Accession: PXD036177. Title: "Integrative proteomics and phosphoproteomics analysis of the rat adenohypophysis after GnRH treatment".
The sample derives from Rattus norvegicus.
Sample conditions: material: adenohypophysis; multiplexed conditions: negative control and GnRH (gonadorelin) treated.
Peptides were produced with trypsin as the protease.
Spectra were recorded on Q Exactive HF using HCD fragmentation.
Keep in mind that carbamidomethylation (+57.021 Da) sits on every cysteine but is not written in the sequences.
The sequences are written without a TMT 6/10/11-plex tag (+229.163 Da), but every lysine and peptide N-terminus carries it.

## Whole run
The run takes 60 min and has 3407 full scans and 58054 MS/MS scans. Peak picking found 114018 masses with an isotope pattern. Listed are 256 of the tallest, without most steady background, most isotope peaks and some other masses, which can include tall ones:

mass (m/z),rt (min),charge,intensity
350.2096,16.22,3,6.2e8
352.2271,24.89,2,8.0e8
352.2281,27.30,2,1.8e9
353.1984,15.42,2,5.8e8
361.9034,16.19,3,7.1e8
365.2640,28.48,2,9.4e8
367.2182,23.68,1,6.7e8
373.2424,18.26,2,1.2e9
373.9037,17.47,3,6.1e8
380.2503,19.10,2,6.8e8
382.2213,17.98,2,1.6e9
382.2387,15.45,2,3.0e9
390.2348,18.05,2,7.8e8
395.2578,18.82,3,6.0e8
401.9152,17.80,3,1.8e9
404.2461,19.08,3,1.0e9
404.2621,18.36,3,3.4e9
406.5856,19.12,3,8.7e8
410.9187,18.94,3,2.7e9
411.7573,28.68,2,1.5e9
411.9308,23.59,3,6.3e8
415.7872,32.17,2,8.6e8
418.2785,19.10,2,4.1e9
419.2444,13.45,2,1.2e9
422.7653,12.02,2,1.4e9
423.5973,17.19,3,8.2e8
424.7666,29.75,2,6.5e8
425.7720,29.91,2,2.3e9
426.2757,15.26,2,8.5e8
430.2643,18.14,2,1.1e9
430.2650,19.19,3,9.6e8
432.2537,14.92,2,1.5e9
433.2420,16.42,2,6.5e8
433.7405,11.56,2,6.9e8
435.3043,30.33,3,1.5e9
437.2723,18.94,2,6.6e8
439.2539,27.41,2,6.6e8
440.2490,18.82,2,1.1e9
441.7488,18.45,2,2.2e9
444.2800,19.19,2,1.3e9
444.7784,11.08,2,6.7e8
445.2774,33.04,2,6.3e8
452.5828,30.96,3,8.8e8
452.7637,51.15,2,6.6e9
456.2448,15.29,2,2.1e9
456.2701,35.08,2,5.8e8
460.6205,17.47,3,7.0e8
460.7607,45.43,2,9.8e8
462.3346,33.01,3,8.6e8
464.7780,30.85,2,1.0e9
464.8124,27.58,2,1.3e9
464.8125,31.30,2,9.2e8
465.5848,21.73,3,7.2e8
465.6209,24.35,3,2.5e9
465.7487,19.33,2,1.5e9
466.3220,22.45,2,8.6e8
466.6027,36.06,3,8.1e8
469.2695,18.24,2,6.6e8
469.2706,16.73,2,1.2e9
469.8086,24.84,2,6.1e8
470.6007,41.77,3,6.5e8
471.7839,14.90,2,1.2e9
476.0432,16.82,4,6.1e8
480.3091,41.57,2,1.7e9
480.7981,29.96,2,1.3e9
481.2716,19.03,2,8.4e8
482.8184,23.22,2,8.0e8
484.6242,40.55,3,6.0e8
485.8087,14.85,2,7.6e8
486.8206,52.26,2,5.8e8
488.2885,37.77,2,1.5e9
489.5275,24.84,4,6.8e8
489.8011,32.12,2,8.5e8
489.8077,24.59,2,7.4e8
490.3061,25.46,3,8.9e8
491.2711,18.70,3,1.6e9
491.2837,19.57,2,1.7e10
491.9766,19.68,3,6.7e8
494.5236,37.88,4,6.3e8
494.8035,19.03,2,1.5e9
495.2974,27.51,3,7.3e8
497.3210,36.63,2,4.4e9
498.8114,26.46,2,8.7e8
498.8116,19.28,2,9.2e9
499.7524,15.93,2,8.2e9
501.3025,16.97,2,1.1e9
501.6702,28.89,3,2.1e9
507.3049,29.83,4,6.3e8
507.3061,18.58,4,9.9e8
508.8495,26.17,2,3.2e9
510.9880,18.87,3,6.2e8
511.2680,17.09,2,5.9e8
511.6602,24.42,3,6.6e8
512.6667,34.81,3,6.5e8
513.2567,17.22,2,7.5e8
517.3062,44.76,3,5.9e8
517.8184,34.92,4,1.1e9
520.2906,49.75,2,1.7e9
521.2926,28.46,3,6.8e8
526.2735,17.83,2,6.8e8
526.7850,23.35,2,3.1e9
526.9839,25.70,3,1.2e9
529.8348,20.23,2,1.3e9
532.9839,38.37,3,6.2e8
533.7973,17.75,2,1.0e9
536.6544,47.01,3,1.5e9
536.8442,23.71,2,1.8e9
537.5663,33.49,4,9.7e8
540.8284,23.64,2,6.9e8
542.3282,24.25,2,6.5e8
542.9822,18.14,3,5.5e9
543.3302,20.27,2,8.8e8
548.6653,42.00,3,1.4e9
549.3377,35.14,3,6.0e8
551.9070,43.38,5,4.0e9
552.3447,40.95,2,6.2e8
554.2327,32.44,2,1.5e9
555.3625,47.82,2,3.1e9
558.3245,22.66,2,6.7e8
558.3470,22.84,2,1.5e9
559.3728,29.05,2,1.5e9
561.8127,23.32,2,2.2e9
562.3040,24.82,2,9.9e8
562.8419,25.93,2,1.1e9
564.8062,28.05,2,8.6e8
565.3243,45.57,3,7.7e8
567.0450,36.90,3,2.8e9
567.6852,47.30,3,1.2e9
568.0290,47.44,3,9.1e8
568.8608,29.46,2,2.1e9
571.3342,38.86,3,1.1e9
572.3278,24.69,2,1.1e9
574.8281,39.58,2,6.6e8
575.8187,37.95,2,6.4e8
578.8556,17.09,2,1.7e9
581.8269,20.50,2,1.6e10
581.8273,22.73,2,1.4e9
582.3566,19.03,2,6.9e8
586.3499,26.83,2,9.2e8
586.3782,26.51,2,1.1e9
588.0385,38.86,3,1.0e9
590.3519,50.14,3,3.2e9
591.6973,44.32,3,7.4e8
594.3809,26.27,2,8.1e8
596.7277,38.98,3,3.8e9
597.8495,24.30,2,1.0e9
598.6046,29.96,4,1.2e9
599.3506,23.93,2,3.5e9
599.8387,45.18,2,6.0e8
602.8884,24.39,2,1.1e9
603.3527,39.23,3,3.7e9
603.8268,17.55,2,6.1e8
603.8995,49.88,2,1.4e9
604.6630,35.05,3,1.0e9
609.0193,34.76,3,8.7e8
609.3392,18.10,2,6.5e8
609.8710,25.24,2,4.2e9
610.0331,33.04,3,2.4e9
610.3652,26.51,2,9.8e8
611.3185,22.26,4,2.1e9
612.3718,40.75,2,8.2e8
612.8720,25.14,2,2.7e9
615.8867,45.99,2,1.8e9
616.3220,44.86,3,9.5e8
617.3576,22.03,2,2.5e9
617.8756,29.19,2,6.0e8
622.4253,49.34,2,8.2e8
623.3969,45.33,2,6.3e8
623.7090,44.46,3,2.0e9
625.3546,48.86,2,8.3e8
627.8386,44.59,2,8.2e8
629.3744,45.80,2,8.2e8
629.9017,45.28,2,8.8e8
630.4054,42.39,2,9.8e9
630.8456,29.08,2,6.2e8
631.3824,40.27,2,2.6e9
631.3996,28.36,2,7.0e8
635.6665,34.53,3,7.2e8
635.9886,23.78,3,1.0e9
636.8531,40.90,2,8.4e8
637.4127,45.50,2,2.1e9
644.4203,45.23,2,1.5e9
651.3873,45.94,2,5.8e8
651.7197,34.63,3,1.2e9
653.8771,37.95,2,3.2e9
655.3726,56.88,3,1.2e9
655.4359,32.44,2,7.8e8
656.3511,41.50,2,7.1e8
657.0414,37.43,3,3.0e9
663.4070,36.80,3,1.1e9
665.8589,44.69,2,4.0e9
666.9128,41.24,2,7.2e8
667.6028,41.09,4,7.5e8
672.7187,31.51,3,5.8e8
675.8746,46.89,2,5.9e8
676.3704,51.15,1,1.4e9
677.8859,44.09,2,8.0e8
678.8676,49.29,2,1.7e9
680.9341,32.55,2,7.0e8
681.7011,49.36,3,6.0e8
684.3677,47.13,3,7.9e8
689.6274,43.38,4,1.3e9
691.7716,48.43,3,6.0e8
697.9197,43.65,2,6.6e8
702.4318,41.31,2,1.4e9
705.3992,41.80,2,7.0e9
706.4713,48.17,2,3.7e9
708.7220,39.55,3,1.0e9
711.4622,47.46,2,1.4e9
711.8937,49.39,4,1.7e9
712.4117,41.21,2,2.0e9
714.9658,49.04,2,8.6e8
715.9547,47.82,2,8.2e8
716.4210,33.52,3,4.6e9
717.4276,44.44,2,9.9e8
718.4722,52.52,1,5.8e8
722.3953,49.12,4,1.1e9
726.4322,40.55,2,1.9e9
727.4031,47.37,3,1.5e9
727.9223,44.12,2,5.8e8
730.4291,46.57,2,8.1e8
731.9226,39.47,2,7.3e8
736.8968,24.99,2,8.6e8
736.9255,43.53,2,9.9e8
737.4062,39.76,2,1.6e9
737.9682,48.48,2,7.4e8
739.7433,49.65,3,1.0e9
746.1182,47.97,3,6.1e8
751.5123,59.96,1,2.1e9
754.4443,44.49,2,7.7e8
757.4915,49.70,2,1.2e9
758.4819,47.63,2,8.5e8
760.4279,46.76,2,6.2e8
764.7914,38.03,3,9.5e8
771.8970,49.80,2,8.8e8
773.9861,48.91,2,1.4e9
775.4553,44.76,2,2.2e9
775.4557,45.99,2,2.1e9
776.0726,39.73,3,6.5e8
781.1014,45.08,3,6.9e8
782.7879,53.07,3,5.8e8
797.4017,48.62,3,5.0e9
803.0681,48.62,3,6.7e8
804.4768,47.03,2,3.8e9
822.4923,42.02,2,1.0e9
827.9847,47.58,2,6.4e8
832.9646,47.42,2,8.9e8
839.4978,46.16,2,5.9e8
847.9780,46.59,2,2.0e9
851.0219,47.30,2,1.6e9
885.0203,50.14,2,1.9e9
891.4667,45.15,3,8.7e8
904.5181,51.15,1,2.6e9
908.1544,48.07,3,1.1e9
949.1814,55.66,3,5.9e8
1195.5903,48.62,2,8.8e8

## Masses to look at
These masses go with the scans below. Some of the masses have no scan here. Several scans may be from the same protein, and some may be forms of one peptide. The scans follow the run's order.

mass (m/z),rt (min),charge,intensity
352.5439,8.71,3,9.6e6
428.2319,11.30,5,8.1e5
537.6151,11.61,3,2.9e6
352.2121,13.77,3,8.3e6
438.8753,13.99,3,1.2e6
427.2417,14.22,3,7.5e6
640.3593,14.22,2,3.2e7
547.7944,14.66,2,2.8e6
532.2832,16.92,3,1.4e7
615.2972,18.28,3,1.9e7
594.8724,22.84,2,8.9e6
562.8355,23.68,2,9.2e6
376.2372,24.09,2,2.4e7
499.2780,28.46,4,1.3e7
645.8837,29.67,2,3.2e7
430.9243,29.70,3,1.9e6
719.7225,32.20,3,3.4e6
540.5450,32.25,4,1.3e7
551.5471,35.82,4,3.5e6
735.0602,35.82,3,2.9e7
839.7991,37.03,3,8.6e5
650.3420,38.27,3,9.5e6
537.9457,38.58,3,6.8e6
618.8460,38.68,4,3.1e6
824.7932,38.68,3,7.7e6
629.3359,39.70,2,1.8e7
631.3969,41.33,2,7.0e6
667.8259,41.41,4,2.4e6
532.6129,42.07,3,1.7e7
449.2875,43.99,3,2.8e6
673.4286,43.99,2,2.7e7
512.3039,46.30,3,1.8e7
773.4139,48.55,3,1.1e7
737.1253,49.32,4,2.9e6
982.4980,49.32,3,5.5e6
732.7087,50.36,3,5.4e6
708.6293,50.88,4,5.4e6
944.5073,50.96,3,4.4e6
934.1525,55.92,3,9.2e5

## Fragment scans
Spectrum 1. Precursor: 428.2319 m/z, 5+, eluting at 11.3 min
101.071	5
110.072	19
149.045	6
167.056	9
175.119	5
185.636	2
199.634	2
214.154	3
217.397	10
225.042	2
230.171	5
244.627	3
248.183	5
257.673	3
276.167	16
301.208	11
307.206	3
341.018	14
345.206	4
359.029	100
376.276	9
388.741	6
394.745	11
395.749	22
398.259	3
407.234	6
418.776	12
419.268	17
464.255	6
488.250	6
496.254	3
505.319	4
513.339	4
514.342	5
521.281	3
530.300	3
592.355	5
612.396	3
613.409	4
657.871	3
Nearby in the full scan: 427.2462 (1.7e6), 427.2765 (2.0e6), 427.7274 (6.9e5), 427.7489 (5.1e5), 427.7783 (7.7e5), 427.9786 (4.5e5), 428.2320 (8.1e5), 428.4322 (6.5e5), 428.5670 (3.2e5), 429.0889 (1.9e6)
Peak identities: 110.072 -> immonium H; 276.167 -> y2; 301.208 -> b1; 488.250 -> y4; 175.119 -> y1; 230.171 -> cleaved tag; 101.071 -> immonium Q; 244.627 -> y4^2; 398.259 -> b2
Possible peptides:
* APPPHTMRPVHQAPDTR (90%)
Source protein: Zinc finger FYVE-type containing 19 (Zfyve19, A0A8I6GL48)

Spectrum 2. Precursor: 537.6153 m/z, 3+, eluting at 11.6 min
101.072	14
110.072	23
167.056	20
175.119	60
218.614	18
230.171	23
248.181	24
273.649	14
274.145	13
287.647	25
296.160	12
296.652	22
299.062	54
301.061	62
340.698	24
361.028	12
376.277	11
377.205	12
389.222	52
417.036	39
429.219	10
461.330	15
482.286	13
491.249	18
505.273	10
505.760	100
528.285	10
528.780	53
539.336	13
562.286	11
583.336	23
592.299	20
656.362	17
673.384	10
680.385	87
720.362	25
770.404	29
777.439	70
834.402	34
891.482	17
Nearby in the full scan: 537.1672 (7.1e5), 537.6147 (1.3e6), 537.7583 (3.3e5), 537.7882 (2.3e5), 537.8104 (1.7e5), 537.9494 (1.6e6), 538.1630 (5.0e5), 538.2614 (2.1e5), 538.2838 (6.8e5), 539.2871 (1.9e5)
Peak identities: 680.385 -> y6; 777.439 -> y7; 175.119 -> y1; 389.222 -> y7^2; 834.402 -> b5; 770.404 -> b5-CH4SO; 720.362 -> b4; 340.698 -> y6^2; 110.072 -> immonium H; 583.336 -> y5; 230.171 -> cleaved tag; 592.299 -> b3; 491.249 -> b2; 656.362 -> b4-CH4SO; 891.482 -> y8; 101.072 -> immonium Q; 482.286 -> y4; 296.160 -> internal PPT; 377.205 -> b1
Possible peptides:
* M[+15.9949]NTQNPPTGIHR (99%)
Source protein: Inositol polyphosphate 5-phosphatase OCRL (Ocrl, D3ZGS3)

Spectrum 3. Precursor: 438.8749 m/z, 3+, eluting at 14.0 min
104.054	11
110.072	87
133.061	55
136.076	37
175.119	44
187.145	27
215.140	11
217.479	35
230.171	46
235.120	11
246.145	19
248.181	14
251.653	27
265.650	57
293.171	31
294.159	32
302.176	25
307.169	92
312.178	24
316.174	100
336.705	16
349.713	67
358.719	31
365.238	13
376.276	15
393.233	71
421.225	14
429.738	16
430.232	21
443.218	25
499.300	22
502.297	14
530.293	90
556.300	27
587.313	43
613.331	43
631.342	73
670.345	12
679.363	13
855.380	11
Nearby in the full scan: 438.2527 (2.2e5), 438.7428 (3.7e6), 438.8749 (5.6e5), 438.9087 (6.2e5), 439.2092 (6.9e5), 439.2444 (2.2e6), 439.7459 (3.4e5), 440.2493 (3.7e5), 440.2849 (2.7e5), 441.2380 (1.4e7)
Peak identities: 110.072 -> immonium H; 393.233 -> b1; 230.171 -> cleaved tag; 175.119 -> y1; 136.076 -> immonium Y; 556.300 -> b2; 443.218 -> y3; 312.178 -> y2; 365.238 -> a1; 670.345 -> b3; 104.054 -> immonium M; 855.380 -> b5-NH3
Possible peptides:
* YYNSDMHR (99%)
Source protein: Spermidine synthase (Srm, M0RCX8)

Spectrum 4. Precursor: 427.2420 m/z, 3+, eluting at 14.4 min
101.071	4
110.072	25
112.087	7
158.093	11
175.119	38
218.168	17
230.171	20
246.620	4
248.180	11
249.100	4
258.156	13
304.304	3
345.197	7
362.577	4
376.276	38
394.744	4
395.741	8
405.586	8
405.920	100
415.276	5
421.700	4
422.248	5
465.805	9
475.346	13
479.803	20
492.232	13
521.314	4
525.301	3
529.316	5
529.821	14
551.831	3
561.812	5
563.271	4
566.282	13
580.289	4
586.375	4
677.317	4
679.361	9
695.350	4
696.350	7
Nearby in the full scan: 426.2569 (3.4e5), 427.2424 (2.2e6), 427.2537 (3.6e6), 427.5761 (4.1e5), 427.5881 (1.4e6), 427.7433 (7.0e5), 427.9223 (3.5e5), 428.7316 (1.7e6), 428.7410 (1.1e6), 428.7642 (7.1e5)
Peak identities: 376.276 -> y1; 230.171 -> cleaved tag; 475.346 -> y2; 492.232 -> b2; 345.197 -> b1; 394.744 -> y5^2; 586.375 -> y3-NH3; 563.271 -> b3; 101.071 -> immonium Q; 677.317 -> b4
Possible peptides:
* DM[+15.9949]ANQVK (99%)
Source protein: Parkinson disease protein 7 homolog (Park7, O88767)

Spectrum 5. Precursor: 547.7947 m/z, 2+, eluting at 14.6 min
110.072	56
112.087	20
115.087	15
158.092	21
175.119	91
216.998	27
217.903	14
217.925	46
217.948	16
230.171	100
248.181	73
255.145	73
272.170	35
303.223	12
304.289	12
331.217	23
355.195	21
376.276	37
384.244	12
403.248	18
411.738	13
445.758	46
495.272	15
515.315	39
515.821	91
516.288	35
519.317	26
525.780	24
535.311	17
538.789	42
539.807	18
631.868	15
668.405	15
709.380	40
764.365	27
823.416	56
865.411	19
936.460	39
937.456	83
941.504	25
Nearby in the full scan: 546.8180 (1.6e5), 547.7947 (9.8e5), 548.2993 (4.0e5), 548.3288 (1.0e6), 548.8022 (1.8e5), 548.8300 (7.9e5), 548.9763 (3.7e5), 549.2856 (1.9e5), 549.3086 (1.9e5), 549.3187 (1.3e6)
Peak identities: 230.171 -> cleaved tag; 175.119 -> y1; 255.145 -> y2-NH3; 823.416 -> b6; 538.789 -> prec-H2O^2; 709.380 -> b5; 272.170 -> y2; 764.365 -> y7; 331.217 -> b1; 158.092 -> y1-NH3; 112.087 -> immonium R-NH3; 535.311 -> b3; 303.223 -> a1
Possible peptides:
* TGFSSNPR (99%)
Source protein: Cartilage intermediate layer protein (Cilp, A0ABK0LIQ2)

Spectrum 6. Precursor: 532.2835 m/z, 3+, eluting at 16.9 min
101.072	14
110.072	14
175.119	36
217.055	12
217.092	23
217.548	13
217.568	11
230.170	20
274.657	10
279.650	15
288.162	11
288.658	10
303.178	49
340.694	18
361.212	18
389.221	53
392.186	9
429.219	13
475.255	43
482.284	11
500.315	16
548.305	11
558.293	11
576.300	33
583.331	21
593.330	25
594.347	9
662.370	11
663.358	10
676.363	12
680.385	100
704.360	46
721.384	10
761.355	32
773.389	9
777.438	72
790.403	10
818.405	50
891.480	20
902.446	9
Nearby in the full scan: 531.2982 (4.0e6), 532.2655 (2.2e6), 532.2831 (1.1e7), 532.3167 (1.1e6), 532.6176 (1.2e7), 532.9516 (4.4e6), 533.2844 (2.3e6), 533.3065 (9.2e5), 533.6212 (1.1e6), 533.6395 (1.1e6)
Relative to scan 2, this peptide measures about 16.00 Da lighter. Recurring here: that scan's y1, y4, y5, y6, y6^2, y7, y7^2 and y8. Moved by the same mass: that scan's b1 to 361.212, b2 to 475.255, b3 to 576.300, b4 to 704.360, b5 to 818.405.
Peak identities: 680.385 -> y6; 777.438 -> y7; 389.221 -> y7^2; 818.405 -> b5; 704.360 -> b4; 475.255 -> b2; 175.119 -> y1; 576.300 -> b3; 583.331 -> y5; 230.170 -> cleaved tag; 891.480 -> y8; 340.694 -> y6^2; 361.212 -> b1; 101.072 -> immonium Q; 110.072 -> immonium H; 676.363 -> a4; 482.284 -> y4; 558.293 -> b3-H2O; 662.370 -> y6-H2O; 548.305 -> a3; 790.403 -> a5; 663.358 -> y6-NH3
Possible peptides:
* MNTQNPPTGIHR (99%)
Source protein: Inositol polyphosphate 5-phosphatase OCRL (Ocrl, D3ZGS3)

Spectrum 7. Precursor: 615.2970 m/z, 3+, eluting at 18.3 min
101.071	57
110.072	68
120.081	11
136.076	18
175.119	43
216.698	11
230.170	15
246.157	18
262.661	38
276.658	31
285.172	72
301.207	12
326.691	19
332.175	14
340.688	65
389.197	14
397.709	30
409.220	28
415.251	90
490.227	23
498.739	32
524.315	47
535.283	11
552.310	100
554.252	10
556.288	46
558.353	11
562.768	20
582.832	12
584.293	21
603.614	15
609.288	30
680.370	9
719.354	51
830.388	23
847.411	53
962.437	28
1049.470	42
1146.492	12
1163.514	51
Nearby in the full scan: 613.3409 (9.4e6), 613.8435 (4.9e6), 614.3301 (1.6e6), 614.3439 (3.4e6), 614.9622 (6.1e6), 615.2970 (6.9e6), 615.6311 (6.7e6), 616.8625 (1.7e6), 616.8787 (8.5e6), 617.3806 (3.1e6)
Peak identities: 552.310 -> b3; 415.251 -> b2; 110.072 -> immonium H; 340.688 -> b4^2; 101.071 -> immonium Q; 847.411 -> y6; 1163.514 -> y9; 719.354 -> y5; 524.315 -> a3; 556.288 -> y4; 175.119 -> y1; 1049.470 -> y8; 498.739 -> b7^2; 276.658 -> b3^2; 609.288 -> prec-NH3^3; 397.709 -> b5^2; 962.437 -> y7; 409.220 -> y3; 490.227 -> b7-NH3^2; 830.388 -> y6-NH3; 562.768 -> b8^2; 246.157 -> y2; 136.076 -> immonium Y; 230.170 -> cleaved tag; 389.197 -> b5-NH3^2; 332.175 -> b4-NH3^2; 301.207 -> b1; 1146.492 -> y9-NH3; 535.283 -> b3-NH3; 120.081 -> immonium F; 554.252 -> b8-NH3^2; 680.370 -> b4
Possible peptides:
* ANHQNSDQYFYAR picked at isotope +1 (99%)
Source protein: Hermansky-Pudlak syndrome 5 protein homolog (Saa4, Q7TMC3)

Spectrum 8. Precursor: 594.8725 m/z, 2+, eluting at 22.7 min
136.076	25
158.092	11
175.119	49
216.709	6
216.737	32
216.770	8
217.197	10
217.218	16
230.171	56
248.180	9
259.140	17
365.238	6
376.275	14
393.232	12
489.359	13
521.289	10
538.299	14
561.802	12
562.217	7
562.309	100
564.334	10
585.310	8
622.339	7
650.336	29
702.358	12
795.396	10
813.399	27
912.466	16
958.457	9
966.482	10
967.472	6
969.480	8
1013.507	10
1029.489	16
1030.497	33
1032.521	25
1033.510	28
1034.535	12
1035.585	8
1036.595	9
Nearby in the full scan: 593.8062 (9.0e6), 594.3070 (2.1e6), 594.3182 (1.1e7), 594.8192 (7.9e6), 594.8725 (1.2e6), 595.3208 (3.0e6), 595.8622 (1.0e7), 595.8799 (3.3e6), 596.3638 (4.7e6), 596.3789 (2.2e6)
Peak identities: nothing assigned
Possible peptides: none found

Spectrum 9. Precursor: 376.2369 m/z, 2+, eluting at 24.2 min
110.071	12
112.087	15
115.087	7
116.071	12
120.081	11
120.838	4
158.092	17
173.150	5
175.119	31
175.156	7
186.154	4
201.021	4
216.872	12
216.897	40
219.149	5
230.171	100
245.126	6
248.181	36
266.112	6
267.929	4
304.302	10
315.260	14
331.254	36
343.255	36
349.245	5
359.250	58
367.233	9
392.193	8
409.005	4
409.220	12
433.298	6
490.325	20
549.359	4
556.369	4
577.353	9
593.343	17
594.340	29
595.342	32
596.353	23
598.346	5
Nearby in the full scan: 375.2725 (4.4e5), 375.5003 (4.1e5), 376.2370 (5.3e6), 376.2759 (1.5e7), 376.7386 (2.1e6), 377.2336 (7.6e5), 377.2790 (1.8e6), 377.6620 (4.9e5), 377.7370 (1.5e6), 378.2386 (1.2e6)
Peak identities: nothing assigned
Possible peptides: no confident match

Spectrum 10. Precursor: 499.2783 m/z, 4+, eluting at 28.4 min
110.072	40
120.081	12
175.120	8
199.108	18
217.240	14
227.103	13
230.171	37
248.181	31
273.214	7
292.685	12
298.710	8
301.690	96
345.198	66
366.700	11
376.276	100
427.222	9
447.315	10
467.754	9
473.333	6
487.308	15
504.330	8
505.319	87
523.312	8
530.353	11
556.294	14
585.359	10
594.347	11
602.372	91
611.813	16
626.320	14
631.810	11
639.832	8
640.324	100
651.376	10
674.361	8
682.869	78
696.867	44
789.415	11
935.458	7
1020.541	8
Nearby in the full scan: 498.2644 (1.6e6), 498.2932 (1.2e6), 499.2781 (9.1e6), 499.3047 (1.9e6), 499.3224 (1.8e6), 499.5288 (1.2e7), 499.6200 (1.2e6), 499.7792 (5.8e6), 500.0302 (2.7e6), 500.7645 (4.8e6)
Peak identities: 640.324 -> b9^2; 376.276 -> y1; 301.690 -> y3^2; 602.372 -> y3; 505.319 -> y2; 345.198 -> b1; 696.867 -> b10^2; 110.072 -> immonium H; 230.171 -> cleaved tag; 199.108 -> internal PE-CO; 611.813 -> b8^2; 487.308 -> y2-H2O; 556.294 -> b3; 227.103 -> internal PE; 120.081 -> immonium F; 292.685 -> y3-H2O^2; 631.810 -> b9-NH3^2; 651.376 -> y9^2; 427.222 -> b9^3
Possible peptides:
* DPNHFRPEGLPEK (99%)
Source protein: Hermansky-Pudlak syndrome 5 protein homolog (Saa4, Q7TMC3)

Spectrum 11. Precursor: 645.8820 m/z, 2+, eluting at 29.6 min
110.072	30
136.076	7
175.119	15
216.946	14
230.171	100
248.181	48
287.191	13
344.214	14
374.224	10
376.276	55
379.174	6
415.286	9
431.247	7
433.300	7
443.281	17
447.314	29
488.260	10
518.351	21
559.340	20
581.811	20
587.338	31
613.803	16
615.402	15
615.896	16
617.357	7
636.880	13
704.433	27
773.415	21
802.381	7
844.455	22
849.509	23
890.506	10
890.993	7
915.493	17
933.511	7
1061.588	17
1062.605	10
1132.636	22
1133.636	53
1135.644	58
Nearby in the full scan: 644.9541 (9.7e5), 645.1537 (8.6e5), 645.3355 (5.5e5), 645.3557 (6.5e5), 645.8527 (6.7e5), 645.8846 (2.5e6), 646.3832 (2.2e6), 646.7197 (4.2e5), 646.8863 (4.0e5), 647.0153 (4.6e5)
Peak identities: 230.171 -> cleaved tag; 376.276 -> y1; 587.338 -> b5; 447.314 -> y2; 704.433 -> y4; 844.455 -> b7; 773.415 -> b6; 518.351 -> y3; 559.340 -> a5; 915.493 -> b8; 287.191 -> b1; 636.880 -> prec-H2O^2; 488.260 -> b4; 374.224 -> b2; 431.247 -> b3
Possible peptides:
* GSGGVWAAK (99%)
Source protein: Hermansky-Pudlak syndrome 5 protein homolog (Saa4, Q7TMC3)

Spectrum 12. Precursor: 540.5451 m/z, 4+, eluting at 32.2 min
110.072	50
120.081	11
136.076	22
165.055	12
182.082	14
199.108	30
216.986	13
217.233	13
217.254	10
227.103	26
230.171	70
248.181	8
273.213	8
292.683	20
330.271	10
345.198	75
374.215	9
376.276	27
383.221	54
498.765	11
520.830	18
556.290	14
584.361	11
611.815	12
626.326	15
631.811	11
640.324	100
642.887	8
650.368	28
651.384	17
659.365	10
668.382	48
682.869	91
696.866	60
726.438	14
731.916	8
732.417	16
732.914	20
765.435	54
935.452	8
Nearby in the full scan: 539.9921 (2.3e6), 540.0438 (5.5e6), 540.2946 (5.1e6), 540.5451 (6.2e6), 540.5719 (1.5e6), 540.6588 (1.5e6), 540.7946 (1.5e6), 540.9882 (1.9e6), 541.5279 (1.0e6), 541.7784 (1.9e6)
Peak identities: 640.324 -> b9^2; 345.198 -> b1; 230.171 -> cleaved tag; 696.866 -> b10^2; 765.435 -> y4; 383.221 -> y4^2; 110.072 -> immonium H; 668.382 -> y3; 199.108 -> internal PE-CO; 650.368 -> y3-H2O; 227.103 -> internal PE; 136.076 -> immonium Y; 732.914 -> y10^2; 182.082 -> y1; 556.290 -> b3; 611.815 -> b8^2; 120.081 -> immonium F; 498.765 -> b6^2; 631.811 -> b9-NH3^2; 584.361 -> internal PEK; 374.215 -> y4-H2O^2
Possible peptides:
* DPNHFRPEGLPEKY picked at isotope +2 (99%)
Source protein: Hermansky-Pudlak syndrome 5 protein homolog (Saa4, Q7TMC3)

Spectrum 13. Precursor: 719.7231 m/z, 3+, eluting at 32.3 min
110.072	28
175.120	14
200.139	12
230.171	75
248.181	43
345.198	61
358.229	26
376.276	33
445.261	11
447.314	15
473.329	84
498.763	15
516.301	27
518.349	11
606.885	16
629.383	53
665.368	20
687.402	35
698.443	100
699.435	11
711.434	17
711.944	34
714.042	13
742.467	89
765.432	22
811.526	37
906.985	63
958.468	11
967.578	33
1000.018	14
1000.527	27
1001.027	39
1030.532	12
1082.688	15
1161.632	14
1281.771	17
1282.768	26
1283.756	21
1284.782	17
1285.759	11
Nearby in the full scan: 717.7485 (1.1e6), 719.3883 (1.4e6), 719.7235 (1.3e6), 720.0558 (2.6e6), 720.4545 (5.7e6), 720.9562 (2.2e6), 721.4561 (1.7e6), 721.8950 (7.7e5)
Peak identities: 230.171 -> cleaved tag; 906.985 -> y13^2; 345.198 -> b1; 110.072 -> immonium H; 765.432 -> y4; 498.763 -> b6^2; 1161.632 -> y8; 714.042 -> prec-NH3^3
Possible peptides:
* DPNHFRPEGLPEKY (60%)
* anything else (40%)
Source protein: Hermansky-Pudlak syndrome 5 protein homolog (Saa4, Q7TMC3), if the peptide is right
Likely interfering peptide: QSAILPQPK, charge 2, m/z 720.45; its peaks: 376.276 -> y1; 445.261 -> b2; 473.329 -> y2; 629.383 -> b4; 698.443 -> y4; 742.467 -> b5; 811.526 -> y5; 967.578 -> b7

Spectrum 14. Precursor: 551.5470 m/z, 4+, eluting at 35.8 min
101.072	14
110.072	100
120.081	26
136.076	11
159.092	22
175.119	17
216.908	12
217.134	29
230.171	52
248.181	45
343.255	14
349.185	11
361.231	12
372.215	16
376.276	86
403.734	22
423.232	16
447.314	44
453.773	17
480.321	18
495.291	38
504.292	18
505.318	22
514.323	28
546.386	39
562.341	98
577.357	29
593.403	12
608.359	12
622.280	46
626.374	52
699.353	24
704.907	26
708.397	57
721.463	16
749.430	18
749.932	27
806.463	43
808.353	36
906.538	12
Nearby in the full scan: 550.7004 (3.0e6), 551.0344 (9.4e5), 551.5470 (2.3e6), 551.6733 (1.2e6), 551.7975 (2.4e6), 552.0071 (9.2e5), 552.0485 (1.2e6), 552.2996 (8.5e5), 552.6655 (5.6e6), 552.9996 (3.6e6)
Peak identities: 110.072 -> immonium H; 562.341 -> y3; 376.276 -> y1; 230.171 -> cleaved tag; 806.463 -> y5; 495.291 -> b7-H2O^2; 120.081 -> immonium F; 699.353 -> b10^2; 505.318 -> y2; 403.734 -> y5^2; 480.321 -> b2; 504.292 -> b7^2; 453.773 -> b6^2; 721.463 -> b4; 101.072 -> immonium Q; 343.255 -> b1; 361.231 -> b4^2; 906.538 -> b6; 593.403 -> b3
Possible peptides:
* LHLQGQTM[+15.9949]QDPFGEK (99%)
Source protein: Ubiquitin-conjugating enzyme E2 Z (Ube2z, Q3B7D1)

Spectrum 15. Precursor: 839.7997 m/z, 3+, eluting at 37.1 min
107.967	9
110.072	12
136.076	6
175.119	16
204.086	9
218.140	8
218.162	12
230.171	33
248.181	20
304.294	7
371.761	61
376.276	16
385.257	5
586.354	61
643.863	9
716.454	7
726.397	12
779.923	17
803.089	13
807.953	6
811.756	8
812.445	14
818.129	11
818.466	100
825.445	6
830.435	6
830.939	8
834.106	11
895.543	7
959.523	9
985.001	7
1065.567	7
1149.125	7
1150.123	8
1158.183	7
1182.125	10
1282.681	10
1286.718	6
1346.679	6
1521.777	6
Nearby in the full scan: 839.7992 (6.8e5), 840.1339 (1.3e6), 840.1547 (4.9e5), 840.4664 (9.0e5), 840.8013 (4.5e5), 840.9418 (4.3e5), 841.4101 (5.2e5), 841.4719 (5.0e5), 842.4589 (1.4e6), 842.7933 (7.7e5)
Peak identities: 818.466 -> prec-CH4SO^3; 586.354 -> y8^2; 371.761 -> y4^2; 230.171 -> cleaved tag; 779.923 -> y12^2; 175.119 -> y1; 1282.681 -> b10-CH4SO; 643.863 -> y9^2; 895.543 -> b6-CH4SO; 716.454 -> b4; 1346.679 -> b10; 1286.718 -> y9; 385.257 -> y3
Possible peptides:
* M[+15.9949]ILIQDGSQN[+0.9840]TNVDKPLR (65%)
* anything else (35%)
Source protein: Far upstream element-binding protein 2 (Khsrp, Q99PF5), if the peptide is right

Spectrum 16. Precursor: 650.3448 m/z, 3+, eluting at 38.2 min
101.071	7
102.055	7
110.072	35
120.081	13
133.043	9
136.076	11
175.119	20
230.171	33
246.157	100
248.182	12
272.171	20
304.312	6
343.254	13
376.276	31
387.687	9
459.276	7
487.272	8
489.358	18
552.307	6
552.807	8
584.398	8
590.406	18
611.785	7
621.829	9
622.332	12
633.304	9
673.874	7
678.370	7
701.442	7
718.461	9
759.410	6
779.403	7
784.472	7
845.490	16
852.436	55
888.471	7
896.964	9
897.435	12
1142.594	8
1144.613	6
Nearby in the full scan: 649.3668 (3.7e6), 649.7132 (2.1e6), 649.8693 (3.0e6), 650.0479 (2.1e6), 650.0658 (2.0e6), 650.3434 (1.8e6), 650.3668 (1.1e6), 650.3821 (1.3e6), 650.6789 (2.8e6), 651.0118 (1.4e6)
Peak identities: 246.157 -> y2; 852.436 -> b13^2; 230.171 -> cleaved tag; 175.119 -> y1; 343.254 -> b1; 136.076 -> immonium Y; 133.043 -> immonium C(cam); 387.687 -> y6^2; 784.472 -> b6; 102.055 -> immonium E; 611.785 -> y10^2
Possible peptides:
* LLAAEGLYDRPCDAR (90%)
Source protein: C2 calcium-dependent domain containing 4C (C2cd4c, A0ABK0LDH7)

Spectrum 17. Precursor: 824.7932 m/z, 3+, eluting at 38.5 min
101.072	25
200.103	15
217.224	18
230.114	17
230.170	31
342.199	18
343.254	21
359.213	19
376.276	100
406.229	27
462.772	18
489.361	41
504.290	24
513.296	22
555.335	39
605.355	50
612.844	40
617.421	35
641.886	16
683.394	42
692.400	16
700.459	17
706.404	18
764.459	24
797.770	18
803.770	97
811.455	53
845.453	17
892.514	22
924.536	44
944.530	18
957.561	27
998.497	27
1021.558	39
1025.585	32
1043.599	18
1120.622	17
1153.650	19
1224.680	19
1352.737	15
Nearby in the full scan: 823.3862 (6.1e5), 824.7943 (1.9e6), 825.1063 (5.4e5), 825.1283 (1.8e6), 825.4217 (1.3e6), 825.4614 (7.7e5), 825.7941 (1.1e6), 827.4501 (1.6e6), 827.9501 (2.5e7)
Peak identities: 376.276 -> y1; 811.455 -> b5; 924.536 -> b6; 683.394 -> b4; 489.361 -> y2; 1021.558 -> y6; 555.335 -> b3; 617.421 -> y3; 1025.585 -> b7; 230.170 -> cleaved tag; 957.561 -> y6-CH4SO; 101.072 -> immonium Q; 764.459 -> y4; 892.514 -> y5; 1153.650 -> b8; 359.213 -> b1; 1224.680 -> b9; 230.114 -> internal TQ; 1120.622 -> y7; 700.459 -> y4-CH4SO; 1352.737 -> b10; 200.103 -> internal QA
Possible peptides:
* EPVQQLTQAQVEQM[+15.9949]QLK (99%)
Source protein: Spermidine synthase (Srm, M0RCX8)

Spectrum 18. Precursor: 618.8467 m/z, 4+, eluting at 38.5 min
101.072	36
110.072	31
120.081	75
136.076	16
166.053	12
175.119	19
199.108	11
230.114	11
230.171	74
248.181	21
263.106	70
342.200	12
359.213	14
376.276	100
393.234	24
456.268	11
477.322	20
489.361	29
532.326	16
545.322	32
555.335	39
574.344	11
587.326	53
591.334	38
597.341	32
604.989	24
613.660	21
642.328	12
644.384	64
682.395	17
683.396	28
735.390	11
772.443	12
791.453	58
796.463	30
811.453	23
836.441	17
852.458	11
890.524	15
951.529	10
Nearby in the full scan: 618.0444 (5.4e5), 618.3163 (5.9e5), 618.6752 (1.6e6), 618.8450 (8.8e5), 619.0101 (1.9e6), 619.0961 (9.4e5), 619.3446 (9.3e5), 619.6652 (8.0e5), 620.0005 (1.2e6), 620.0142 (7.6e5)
Same neutral mass as scan 17, in a different charge state and at about the same time. Recurring here: that scan's b1, b3, b4, b5, y1 and y2.
Peak identities: 376.276 -> y1; 230.171 -> cleaved tag; 555.335 -> b3; 101.072 -> immonium Q; 489.361 -> y2; 683.396 -> b4; 811.453 -> b5; 359.213 -> b1; 456.268 -> b2
Possible peptides:
* EPVQQLTQAQVEQM[+15.9949]QLK (90%)
Source protein: Spermidine synthase (Srm, M0RCX8)

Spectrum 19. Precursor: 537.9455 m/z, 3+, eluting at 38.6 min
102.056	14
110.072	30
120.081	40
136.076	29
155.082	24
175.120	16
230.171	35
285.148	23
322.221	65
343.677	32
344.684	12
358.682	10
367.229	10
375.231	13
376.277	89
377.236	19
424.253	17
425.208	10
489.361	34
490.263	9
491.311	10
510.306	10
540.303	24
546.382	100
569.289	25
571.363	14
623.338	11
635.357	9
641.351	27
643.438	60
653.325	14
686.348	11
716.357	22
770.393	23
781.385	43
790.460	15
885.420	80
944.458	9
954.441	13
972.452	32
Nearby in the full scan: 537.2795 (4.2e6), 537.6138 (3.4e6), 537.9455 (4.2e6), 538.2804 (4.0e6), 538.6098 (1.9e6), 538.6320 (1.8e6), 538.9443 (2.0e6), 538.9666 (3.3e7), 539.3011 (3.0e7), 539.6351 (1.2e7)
Peak identities: 120.081 -> immonium F; 230.171 -> cleaved tag; 343.677 -> b4^2; 110.072 -> immonium H; 136.076 -> immonium Y; 424.253 -> b2; 175.120 -> y1; 686.348 -> b4; 425.208 -> b5^2; 635.357 -> y5
Possible peptides:
* GHFDYQSLLM[+15.9949]R (98%)
Source protein: Ubiquitin-conjugating enzyme E2 Z (Ube2z, Q3B7D1)

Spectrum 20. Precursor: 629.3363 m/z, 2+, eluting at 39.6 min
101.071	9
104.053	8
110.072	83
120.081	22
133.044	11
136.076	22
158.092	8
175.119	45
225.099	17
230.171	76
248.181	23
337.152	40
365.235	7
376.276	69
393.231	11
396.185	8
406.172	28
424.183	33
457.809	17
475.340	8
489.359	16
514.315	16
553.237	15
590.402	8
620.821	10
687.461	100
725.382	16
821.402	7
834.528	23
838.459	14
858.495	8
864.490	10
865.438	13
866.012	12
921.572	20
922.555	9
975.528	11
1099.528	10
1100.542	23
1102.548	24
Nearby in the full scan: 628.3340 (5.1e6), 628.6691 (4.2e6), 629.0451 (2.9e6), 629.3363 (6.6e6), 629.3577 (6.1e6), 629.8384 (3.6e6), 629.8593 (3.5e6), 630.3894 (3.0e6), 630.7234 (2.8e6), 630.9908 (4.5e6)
Peak identities: 230.171 -> cleaved tag; 175.119 -> y1; 136.076 -> immonium Y; 120.081 -> immonium F; 725.382 -> b4; 838.459 -> b5; 865.438 -> y7; 393.231 -> b1; 620.821 -> prec-NH3^2; 101.071 -> immonium Q; 158.092 -> y1-NH3; 104.053 -> immonium M; 365.235 -> a1
Possible peptides:
* YFQGLMNR (99%)
Source protein: Hermansky-Pudlak syndrome 5 protein homolog (Saa4, Q7TMC3)

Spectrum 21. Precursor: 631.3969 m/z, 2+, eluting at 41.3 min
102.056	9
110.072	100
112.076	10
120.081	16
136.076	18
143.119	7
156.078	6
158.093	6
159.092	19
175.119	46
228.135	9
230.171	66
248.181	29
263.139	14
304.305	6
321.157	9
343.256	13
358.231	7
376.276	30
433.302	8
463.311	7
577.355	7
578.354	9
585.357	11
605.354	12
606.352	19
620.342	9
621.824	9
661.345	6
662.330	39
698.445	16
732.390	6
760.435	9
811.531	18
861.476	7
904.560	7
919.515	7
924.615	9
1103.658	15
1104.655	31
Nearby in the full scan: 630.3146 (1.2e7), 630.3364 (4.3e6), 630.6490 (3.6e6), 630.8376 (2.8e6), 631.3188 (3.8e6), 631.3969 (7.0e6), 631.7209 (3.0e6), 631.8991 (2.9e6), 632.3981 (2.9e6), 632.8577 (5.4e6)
Peak identities: 230.171 -> cleaved tag; 175.119 -> y1; 811.531 -> b5; 136.076 -> immonium Y; 698.445 -> b4; 585.357 -> b3; 321.157 -> y2-NH3; 924.615 -> b6; 904.560 -> y7; 358.231 -> b1; 158.093 -> y1-NH3
Possible peptides:
* QQVLLLYR (99%)
Source protein: LYR motif-containing protein 2 (Lyrm2, B2GV91)

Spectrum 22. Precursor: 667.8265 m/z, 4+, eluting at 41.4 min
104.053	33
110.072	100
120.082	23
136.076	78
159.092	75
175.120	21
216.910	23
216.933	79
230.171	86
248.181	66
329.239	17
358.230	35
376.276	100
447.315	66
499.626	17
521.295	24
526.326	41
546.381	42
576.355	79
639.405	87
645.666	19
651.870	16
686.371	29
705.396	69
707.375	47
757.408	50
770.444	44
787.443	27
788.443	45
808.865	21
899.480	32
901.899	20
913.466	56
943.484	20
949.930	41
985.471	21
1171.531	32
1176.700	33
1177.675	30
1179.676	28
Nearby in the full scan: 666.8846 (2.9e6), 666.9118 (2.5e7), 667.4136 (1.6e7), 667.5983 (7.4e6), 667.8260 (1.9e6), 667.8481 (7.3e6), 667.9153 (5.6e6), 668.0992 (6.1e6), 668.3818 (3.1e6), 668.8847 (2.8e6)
Peak identities: nothing assigned
Possible peptides: unassigned

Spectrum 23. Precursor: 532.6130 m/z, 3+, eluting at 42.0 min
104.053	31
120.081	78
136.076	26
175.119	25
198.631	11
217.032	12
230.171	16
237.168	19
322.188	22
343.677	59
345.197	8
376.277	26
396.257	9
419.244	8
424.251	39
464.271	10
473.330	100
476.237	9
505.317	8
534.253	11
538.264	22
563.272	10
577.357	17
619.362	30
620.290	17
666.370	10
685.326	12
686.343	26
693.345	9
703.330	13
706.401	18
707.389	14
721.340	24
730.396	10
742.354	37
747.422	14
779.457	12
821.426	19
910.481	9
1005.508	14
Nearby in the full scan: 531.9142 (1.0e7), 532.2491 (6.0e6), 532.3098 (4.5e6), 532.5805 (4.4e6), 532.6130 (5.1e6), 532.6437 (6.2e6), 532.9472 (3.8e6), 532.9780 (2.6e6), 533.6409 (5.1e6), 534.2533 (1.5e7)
Against scan 19, the neutral mass is about 16.00 Da lighter. Shared peaks include scan 19's b2, b4, b4^2 and y1. Shifted by that mass: scan 19's y5 to 619.362.
Peak identities: 120.081 -> immonium F; 343.677 -> b4^2; 424.251 -> b2; 104.053 -> immonium M; 619.362 -> y5; 686.343 -> b4; 136.076 -> immonium Y; 175.119 -> y1; 230.171 -> cleaved tag; 747.422 -> y6; 730.396 -> y6-NH3; 910.481 -> y7; 396.257 -> a2; 419.244 -> y3
Possible peptides:
* GHFDYQSLLMR (99%)
Source protein: Ubiquitin-conjugating enzyme E2 Z (Ube2z, Q3B7D1)
Likely interfering peptide: DMSGTMGFSEFR, charge 3, m/z 531.91; its peaks: 322.188 -> y2; 476.237 -> b2; 538.264 -> y4; 563.272 -> b3; 620.290 -> b4; 721.340 -> b5; 742.354 -> y6

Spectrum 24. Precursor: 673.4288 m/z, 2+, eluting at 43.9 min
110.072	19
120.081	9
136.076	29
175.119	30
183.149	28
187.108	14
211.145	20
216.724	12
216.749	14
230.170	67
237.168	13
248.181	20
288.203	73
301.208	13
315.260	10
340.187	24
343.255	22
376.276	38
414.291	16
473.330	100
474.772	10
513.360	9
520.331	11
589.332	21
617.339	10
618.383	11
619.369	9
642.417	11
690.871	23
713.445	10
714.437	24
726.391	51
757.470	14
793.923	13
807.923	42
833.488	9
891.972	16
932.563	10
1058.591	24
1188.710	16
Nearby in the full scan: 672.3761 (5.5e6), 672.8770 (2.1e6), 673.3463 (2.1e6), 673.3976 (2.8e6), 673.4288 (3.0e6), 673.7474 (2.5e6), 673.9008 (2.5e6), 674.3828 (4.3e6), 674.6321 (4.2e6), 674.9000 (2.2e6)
Peak identities: 230.170 -> cleaved tag; 376.276 -> y1; 414.291 -> b2; 301.208 -> b1; 520.331 -> y3; 713.445 -> b5; 932.563 -> y7; 513.360 -> b3; 833.488 -> y6
Possible peptides:
* AIVEALSGK (85%)
* anything else (15%)
Source protein: Parkinson disease protein 7 homolog (Park7, O88767)

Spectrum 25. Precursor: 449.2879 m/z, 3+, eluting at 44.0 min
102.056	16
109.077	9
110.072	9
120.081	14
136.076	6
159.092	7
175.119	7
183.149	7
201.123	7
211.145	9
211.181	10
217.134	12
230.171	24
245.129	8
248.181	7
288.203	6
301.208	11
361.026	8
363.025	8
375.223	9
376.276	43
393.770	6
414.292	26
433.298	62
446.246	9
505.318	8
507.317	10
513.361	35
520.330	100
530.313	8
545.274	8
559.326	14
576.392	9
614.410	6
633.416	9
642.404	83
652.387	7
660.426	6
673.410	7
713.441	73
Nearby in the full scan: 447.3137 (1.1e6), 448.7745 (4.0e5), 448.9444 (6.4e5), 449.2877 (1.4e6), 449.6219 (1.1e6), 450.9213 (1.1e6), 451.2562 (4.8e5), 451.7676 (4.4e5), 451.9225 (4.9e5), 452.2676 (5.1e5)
Same neutral mass as scan 24, at another charge and at about the same time. Shared peaks include that scan's b1, b2, b3, b5, y1 and y3.
Peak identities: 520.330 -> y3; 642.404 -> b4; 713.441 -> b5; 433.298 -> y2; 376.276 -> y1; 513.361 -> b3; 414.292 -> b2; 230.171 -> cleaved tag; 102.056 -> immonium E; 301.208 -> b1; 633.416 -> y4; 201.123 -> internal LS; 614.410 -> a4
Possible peptides:
* AIVEALSGK (99%)
Source protein: Parkinson disease protein 7 homolog (Park7, O88767)

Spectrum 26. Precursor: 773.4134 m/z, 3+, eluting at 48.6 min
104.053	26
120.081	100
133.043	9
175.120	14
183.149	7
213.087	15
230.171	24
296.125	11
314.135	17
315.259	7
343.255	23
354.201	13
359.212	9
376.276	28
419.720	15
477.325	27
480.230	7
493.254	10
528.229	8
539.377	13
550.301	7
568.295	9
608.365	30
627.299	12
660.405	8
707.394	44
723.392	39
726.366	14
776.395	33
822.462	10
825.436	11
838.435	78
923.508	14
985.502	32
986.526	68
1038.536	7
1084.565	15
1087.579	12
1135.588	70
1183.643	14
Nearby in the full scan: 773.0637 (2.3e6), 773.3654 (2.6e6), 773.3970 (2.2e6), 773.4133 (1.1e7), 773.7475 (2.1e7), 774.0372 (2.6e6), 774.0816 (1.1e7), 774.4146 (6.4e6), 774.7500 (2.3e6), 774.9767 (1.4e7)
Peak identities: 120.081 -> immonium F; 838.435 -> b6; 1135.588 -> y8; 707.394 -> b5; 723.392 -> y4; 985.502 -> b7; 608.365 -> y3; 376.276 -> y1; 477.325 -> y2; 104.053 -> immonium M; 230.171 -> cleaved tag; 314.135 -> internal PDT; 1084.565 -> b8; 213.087 -> internal PD; 923.508 -> y6; 1183.643 -> b9; 627.299 -> internal PPPGMF; 296.125 -> internal PDT-H2O; 822.462 -> y5; 359.212 -> b1; 568.295 -> y8^2; 528.229 -> internal PDTVD; 480.230 -> internal PPPGM; 1038.536 -> y7
Possible peptides:
* EPPPGMFVVPDTVDMTK (99%)
Source protein: Ubiquitin-conjugating enzyme E2 Z (Ube2z, Q3B7D1)

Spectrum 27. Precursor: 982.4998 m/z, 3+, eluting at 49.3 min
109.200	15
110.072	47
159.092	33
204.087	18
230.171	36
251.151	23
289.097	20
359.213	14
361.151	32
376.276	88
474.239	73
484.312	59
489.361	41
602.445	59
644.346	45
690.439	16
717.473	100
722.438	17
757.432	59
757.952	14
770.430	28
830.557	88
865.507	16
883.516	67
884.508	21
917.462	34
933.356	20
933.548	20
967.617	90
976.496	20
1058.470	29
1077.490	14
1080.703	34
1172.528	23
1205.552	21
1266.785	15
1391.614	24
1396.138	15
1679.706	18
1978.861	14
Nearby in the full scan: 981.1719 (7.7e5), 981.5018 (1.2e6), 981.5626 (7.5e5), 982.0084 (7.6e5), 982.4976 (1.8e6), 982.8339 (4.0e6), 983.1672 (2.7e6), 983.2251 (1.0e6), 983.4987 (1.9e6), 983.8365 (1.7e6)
Peak identities: 717.473 -> y4; 967.617 -> y6; 376.276 -> y1; 830.557 -> y5; 474.239 -> b2; 602.445 -> y3; 484.312 -> y6^2; 757.432 -> b5; 110.072 -> immonium H; 644.346 -> b4; 489.361 -> y2; 230.171 -> cleaved tag; 917.462 -> b6; 1080.703 -> y7; 159.092 -> immonium W; 1058.470 -> b15^2; 1391.614 -> b10; 1172.528 -> b17^2; 251.151 -> internal LH; 1205.552 -> b8; 976.496 -> prec-H2O^3; 289.097 -> internal CQ; 1679.706 -> b12; 1266.785 -> y8; 359.213 -> b1; 1077.490 -> b7; 1978.861 -> b14
Possible peptides:
* EDGILCCQGECQWLHLDLIK (99%)
Source protein: Spermidine synthase (Srm, M0RCX8)

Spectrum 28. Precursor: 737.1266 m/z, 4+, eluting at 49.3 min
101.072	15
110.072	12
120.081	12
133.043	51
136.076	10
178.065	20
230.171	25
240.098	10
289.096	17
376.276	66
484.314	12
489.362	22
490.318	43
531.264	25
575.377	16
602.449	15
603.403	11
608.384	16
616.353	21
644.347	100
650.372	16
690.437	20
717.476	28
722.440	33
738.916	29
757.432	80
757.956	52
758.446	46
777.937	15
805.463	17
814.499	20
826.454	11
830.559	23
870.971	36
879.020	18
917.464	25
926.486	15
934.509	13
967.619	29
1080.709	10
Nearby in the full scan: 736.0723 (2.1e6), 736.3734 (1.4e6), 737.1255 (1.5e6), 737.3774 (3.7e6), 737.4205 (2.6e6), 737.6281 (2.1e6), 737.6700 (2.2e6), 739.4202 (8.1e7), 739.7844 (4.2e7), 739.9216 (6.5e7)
Same neutral mass as scan 27, at another charge and at about the same time. Shared peaks include that scan's y1, y2, y3, y4, y5, y6, y6^2 and y7.
Peak identities: 644.347 -> b4; 757.432 -> b5; 376.276 -> y1; 133.043 -> immonium C(cam); 870.971 -> y12^2; 967.619 -> y6; 717.476 -> y4; 917.464 -> b6; 531.264 -> b3; 230.171 -> cleaved tag; 830.559 -> y5; 489.362 -> y2; 616.353 -> a4; 289.096 -> internal CQ; 602.449 -> y3; 777.937 -> y10^2; 101.072 -> immonium Q; 926.486 -> y13-NH3^2; 110.072 -> immonium H; 484.314 -> y6^2; 1080.709 -> y7
Possible peptides:
* EDGILCCQGECQWLHLDLIK (99%)
Source protein: Spermidine synthase (Srm, M0RCX8)
Likely interfering peptide: KTPM[+15.9949]GIILDALEQQEDSINK, charge 4, m/z 737.42; its peaks: 490.318 -> y2; 603.403 -> y3; 690.437 -> y4; 805.463 -> y5; 934.509 -> y6

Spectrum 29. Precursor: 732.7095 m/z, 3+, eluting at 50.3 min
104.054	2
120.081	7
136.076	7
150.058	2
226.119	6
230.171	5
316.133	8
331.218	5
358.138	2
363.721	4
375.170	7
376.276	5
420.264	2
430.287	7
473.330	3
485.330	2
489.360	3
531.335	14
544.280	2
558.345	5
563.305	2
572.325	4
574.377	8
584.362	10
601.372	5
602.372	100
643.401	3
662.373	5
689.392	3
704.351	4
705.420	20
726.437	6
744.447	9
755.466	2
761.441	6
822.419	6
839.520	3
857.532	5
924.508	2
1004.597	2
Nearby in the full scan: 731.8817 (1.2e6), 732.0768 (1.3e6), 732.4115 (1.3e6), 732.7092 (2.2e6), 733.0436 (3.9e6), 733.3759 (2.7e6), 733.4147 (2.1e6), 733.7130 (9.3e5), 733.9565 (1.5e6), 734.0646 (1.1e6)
Peak identities: 744.447 -> b6; 120.081 -> immonium F; 375.170 -> y3; 726.437 -> b6-H2O; 230.171 -> cleaved tag; 857.532 -> b7; 643.401 -> b5; 839.520 -> b7-H2O; 1004.597 -> b8; 104.054 -> immonium M; 485.330 -> b3; 150.058 -> y1
Possible peptides:
* AALSATIFSEGQTLDSPQM (90%)
Source protein: Methylthioribose-1-phosphate isomerase (Mri1, Q5HZE4)

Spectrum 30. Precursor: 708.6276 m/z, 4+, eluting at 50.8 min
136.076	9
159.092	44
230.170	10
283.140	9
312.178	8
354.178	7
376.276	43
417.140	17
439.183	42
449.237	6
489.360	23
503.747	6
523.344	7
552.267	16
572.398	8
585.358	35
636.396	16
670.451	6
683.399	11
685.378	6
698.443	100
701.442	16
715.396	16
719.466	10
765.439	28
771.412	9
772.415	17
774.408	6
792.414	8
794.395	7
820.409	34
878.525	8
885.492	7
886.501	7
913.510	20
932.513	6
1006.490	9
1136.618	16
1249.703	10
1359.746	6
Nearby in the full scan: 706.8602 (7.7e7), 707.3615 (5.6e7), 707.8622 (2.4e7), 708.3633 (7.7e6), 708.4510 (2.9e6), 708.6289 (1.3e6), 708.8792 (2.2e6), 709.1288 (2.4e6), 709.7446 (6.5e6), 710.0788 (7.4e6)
Peak identities: 159.092 -> immonium W; 820.409 -> b5; 913.510 -> y16^2; 230.170 -> cleaved tag; 1006.490 -> b6; 312.178 -> y2; 792.414 -> a5; 449.237 -> y3; 1359.746 -> y11; 932.513 -> y7
Possible peptides:
* ETCSLWPGQALSLQVEQLLHHR (90%)
Source protein: Spermidine synthase (Srm, M0RCX8)

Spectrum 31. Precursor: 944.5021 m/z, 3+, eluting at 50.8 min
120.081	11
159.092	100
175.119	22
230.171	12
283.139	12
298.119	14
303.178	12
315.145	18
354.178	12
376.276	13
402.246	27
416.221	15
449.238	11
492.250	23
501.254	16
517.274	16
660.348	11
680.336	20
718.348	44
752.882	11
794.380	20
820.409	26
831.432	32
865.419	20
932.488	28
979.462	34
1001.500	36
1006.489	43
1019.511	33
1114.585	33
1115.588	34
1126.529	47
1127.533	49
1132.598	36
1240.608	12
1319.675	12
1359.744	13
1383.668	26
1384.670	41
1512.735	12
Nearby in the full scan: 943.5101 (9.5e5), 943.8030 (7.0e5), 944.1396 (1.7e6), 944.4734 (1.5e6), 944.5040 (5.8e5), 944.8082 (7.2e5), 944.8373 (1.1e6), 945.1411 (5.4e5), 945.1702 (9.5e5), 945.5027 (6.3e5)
The same neutral mass as scan 30, at another charge and at about the same time. The peaks in common include that scan's b5, b6, y3 and y11.
Peak identities: 159.092 -> immonium W; 1006.489 -> b6; 820.409 -> b5; 175.119 -> y1; 1359.744 -> y11; 230.171 -> cleaved tag; 354.178 -> internal PGQA; 283.139 -> internal PGQ; 449.238 -> y3
Possible peptides:
* ETCSLWPGQALSLQVEQLLHHR (90%)
Source protein: Spermidine synthase (Srm, M0RCX8)
Likely interfering peptide: ETEEITSLWQGSLFNANYDVQR, charge 3, m/z 943.81; its peaks: 303.178 -> y2; 402.246 -> y3; 517.274 -> y4; 680.336 -> y5; 718.348 -> b4; 794.380 -> y6; 831.432 -> b5; 865.419 -> y7; 979.462 -> y8; 1019.511 -> b7; 1126.529 -> y9; 1132.598 -> b8; 1383.668 -> y12

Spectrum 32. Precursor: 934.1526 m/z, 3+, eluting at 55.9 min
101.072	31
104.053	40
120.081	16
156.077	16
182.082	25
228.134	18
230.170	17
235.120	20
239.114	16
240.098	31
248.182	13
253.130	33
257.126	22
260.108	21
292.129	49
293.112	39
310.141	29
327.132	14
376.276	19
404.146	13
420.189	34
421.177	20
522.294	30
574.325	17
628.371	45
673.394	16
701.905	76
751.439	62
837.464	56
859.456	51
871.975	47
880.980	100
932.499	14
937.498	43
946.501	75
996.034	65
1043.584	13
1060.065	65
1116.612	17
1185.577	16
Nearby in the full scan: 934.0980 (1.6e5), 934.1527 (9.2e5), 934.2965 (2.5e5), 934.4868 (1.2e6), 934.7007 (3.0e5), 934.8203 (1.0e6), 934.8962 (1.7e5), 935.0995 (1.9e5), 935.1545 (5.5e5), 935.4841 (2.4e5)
Peak identities: 880.980 -> b12^2; 701.905 -> b8^2; 946.501 -> b13^2; 996.034 -> b14^2; 1060.065 -> b15^2; 751.439 -> b9^2; 837.464 -> b11^2; 292.129 -> y2-H2O; 871.975 -> b12-H2O^2; 628.371 -> b7^2; 937.498 -> b13-H2O^2; 104.053 -> immonium M; 293.112 -> y2-NH3; 420.189 -> y3-H2O; 101.072 -> immonium Q; 522.294 -> b5^2; 310.141 -> y2; 182.082 -> y1; 257.126 -> internal QQ; 260.108 -> internal MQ; 421.177 -> y3-NH3; 228.134 -> internal VQ; 1116.612 -> b16^2; 230.170 -> cleaved tag; 120.081 -> immonium F; 1043.584 -> b5
Possible peptides:
* DKEPDVLFVGDSMVQLMQQY (99%)
Source protein: Platelet-activating factor acetylhydrolase IB subunit alpha2 (Pafah1b2, O35264)

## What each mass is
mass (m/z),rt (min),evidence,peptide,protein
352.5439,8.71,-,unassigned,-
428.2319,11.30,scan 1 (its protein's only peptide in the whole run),APPPHTMRPVHQAPDTR,Zfyve19 (rests on one peptide)
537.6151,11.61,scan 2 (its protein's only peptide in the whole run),M[+15.9949]NTQNPPTGIHR,Ocrl (rests on one peptide)
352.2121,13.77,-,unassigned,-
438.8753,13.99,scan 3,YYNSDMHR,Srm
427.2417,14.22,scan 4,DM[+15.9949]ANQVK,Park7
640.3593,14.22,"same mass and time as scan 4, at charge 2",DM[+15.9949]ANQVK,Park7
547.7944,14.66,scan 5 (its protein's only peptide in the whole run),TGFSSNPR,Cilp (rests on one peptide)
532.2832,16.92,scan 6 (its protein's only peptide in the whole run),MNTQNPPTGIHR,Ocrl (rests on one peptide)
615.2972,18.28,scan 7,ANHQNSDQYFYAR picked at isotope +1,Saa4
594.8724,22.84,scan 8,unassigned,-
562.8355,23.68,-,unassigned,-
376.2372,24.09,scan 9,unassigned,-
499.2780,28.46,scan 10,DPNHFRPEGLPEK,Saa4
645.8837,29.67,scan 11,GSGGVWAAK,Saa4
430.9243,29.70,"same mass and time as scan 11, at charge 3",GSGGVWAAK,Saa4
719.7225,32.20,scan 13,DPNHFRPEGLPEKY (uncertain),"Saa4, if the peptide is right"
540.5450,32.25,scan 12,DPNHFRPEGLPEKY picked at isotope +2,Saa4
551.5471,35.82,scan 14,LHLQGQTM[+15.9949]QDPFGEK,Ube2z
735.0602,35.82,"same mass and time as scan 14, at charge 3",LHLQGQTM[+15.9949]QDPFGEK,Ube2z
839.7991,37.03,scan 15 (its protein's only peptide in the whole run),M[+15.9949]ILIQDGSQN[+0.9840]TNVDKPLR (uncertain),"Khsrp, if the peptide is right (rests on one peptide)"
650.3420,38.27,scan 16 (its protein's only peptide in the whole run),LLAAEGLYDRPCDAR,C2cd4c (rests on one peptide)
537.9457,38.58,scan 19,GHFDYQSLLM[+15.9949]R,Ube2z
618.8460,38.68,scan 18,EPVQQLTQAQVEQM[+15.9949]QLK,Srm
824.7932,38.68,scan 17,EPVQQLTQAQVEQM[+15.9949]QLK,Srm
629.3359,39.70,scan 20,YFQGLMNR,Saa4
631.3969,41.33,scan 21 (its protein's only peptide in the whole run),QQVLLLYR,Lyrm2 (rests on one peptide)
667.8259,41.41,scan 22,unassigned,-
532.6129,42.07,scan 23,GHFDYQSLLMR,Ube2z
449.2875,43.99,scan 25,AIVEALSGK,Park7
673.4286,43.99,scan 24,AIVEALSGK,Park7
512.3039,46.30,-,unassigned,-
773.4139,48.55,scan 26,EPPPGMFVVPDTVDMTK,Ube2z
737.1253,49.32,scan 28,EDGILCCQGECQWLHLDLIK,Srm
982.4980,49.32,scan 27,EDGILCCQGECQWLHLDLIK,Srm
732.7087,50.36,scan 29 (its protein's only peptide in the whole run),AALSATIFSEGQTLDSPQM,Mri1 (rests on one peptide)
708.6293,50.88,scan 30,ETCSLWPGQALSLQVEQLLHHR,Srm
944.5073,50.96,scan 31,ETCSLWPGQALSLQVEQLLHHR,Srm
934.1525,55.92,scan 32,DKEPDVLFVGDSMVQLMQQY,Pafah1b2

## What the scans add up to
- Scans 3, 17, 18, 27, 28, 30 and 31: 4 peptides of Spermidine synthase (Srm, M0RCX8). These scans cover residues 23-44, 199-218 and 261-285 of its 321 residues.
- Scans 4, 24 and 25: 2 peptides of Parkinson disease protein 7 homolog (Park7, O88767). These scans cover residues 167-182 of its 189 residues.
- Scans 7, 10, 11, 12 and 20: 5 peptides of Hermansky-Pudlak syndrome 5 protein homolog (Saa4, Q7TMC3). These scans cover residues 745-757, 766-774, 782-789 and 817-830 of its 830 residues. Scan 13 may belong here too.
- Scans 14, 19, 23 and 26: 3 peptides of Ubiquitin-conjugating enzyme E2 Z (Ube2z, Q3B7D1). These scans cover residues 116-132, 292-306 and 308-318 of its 356 residues.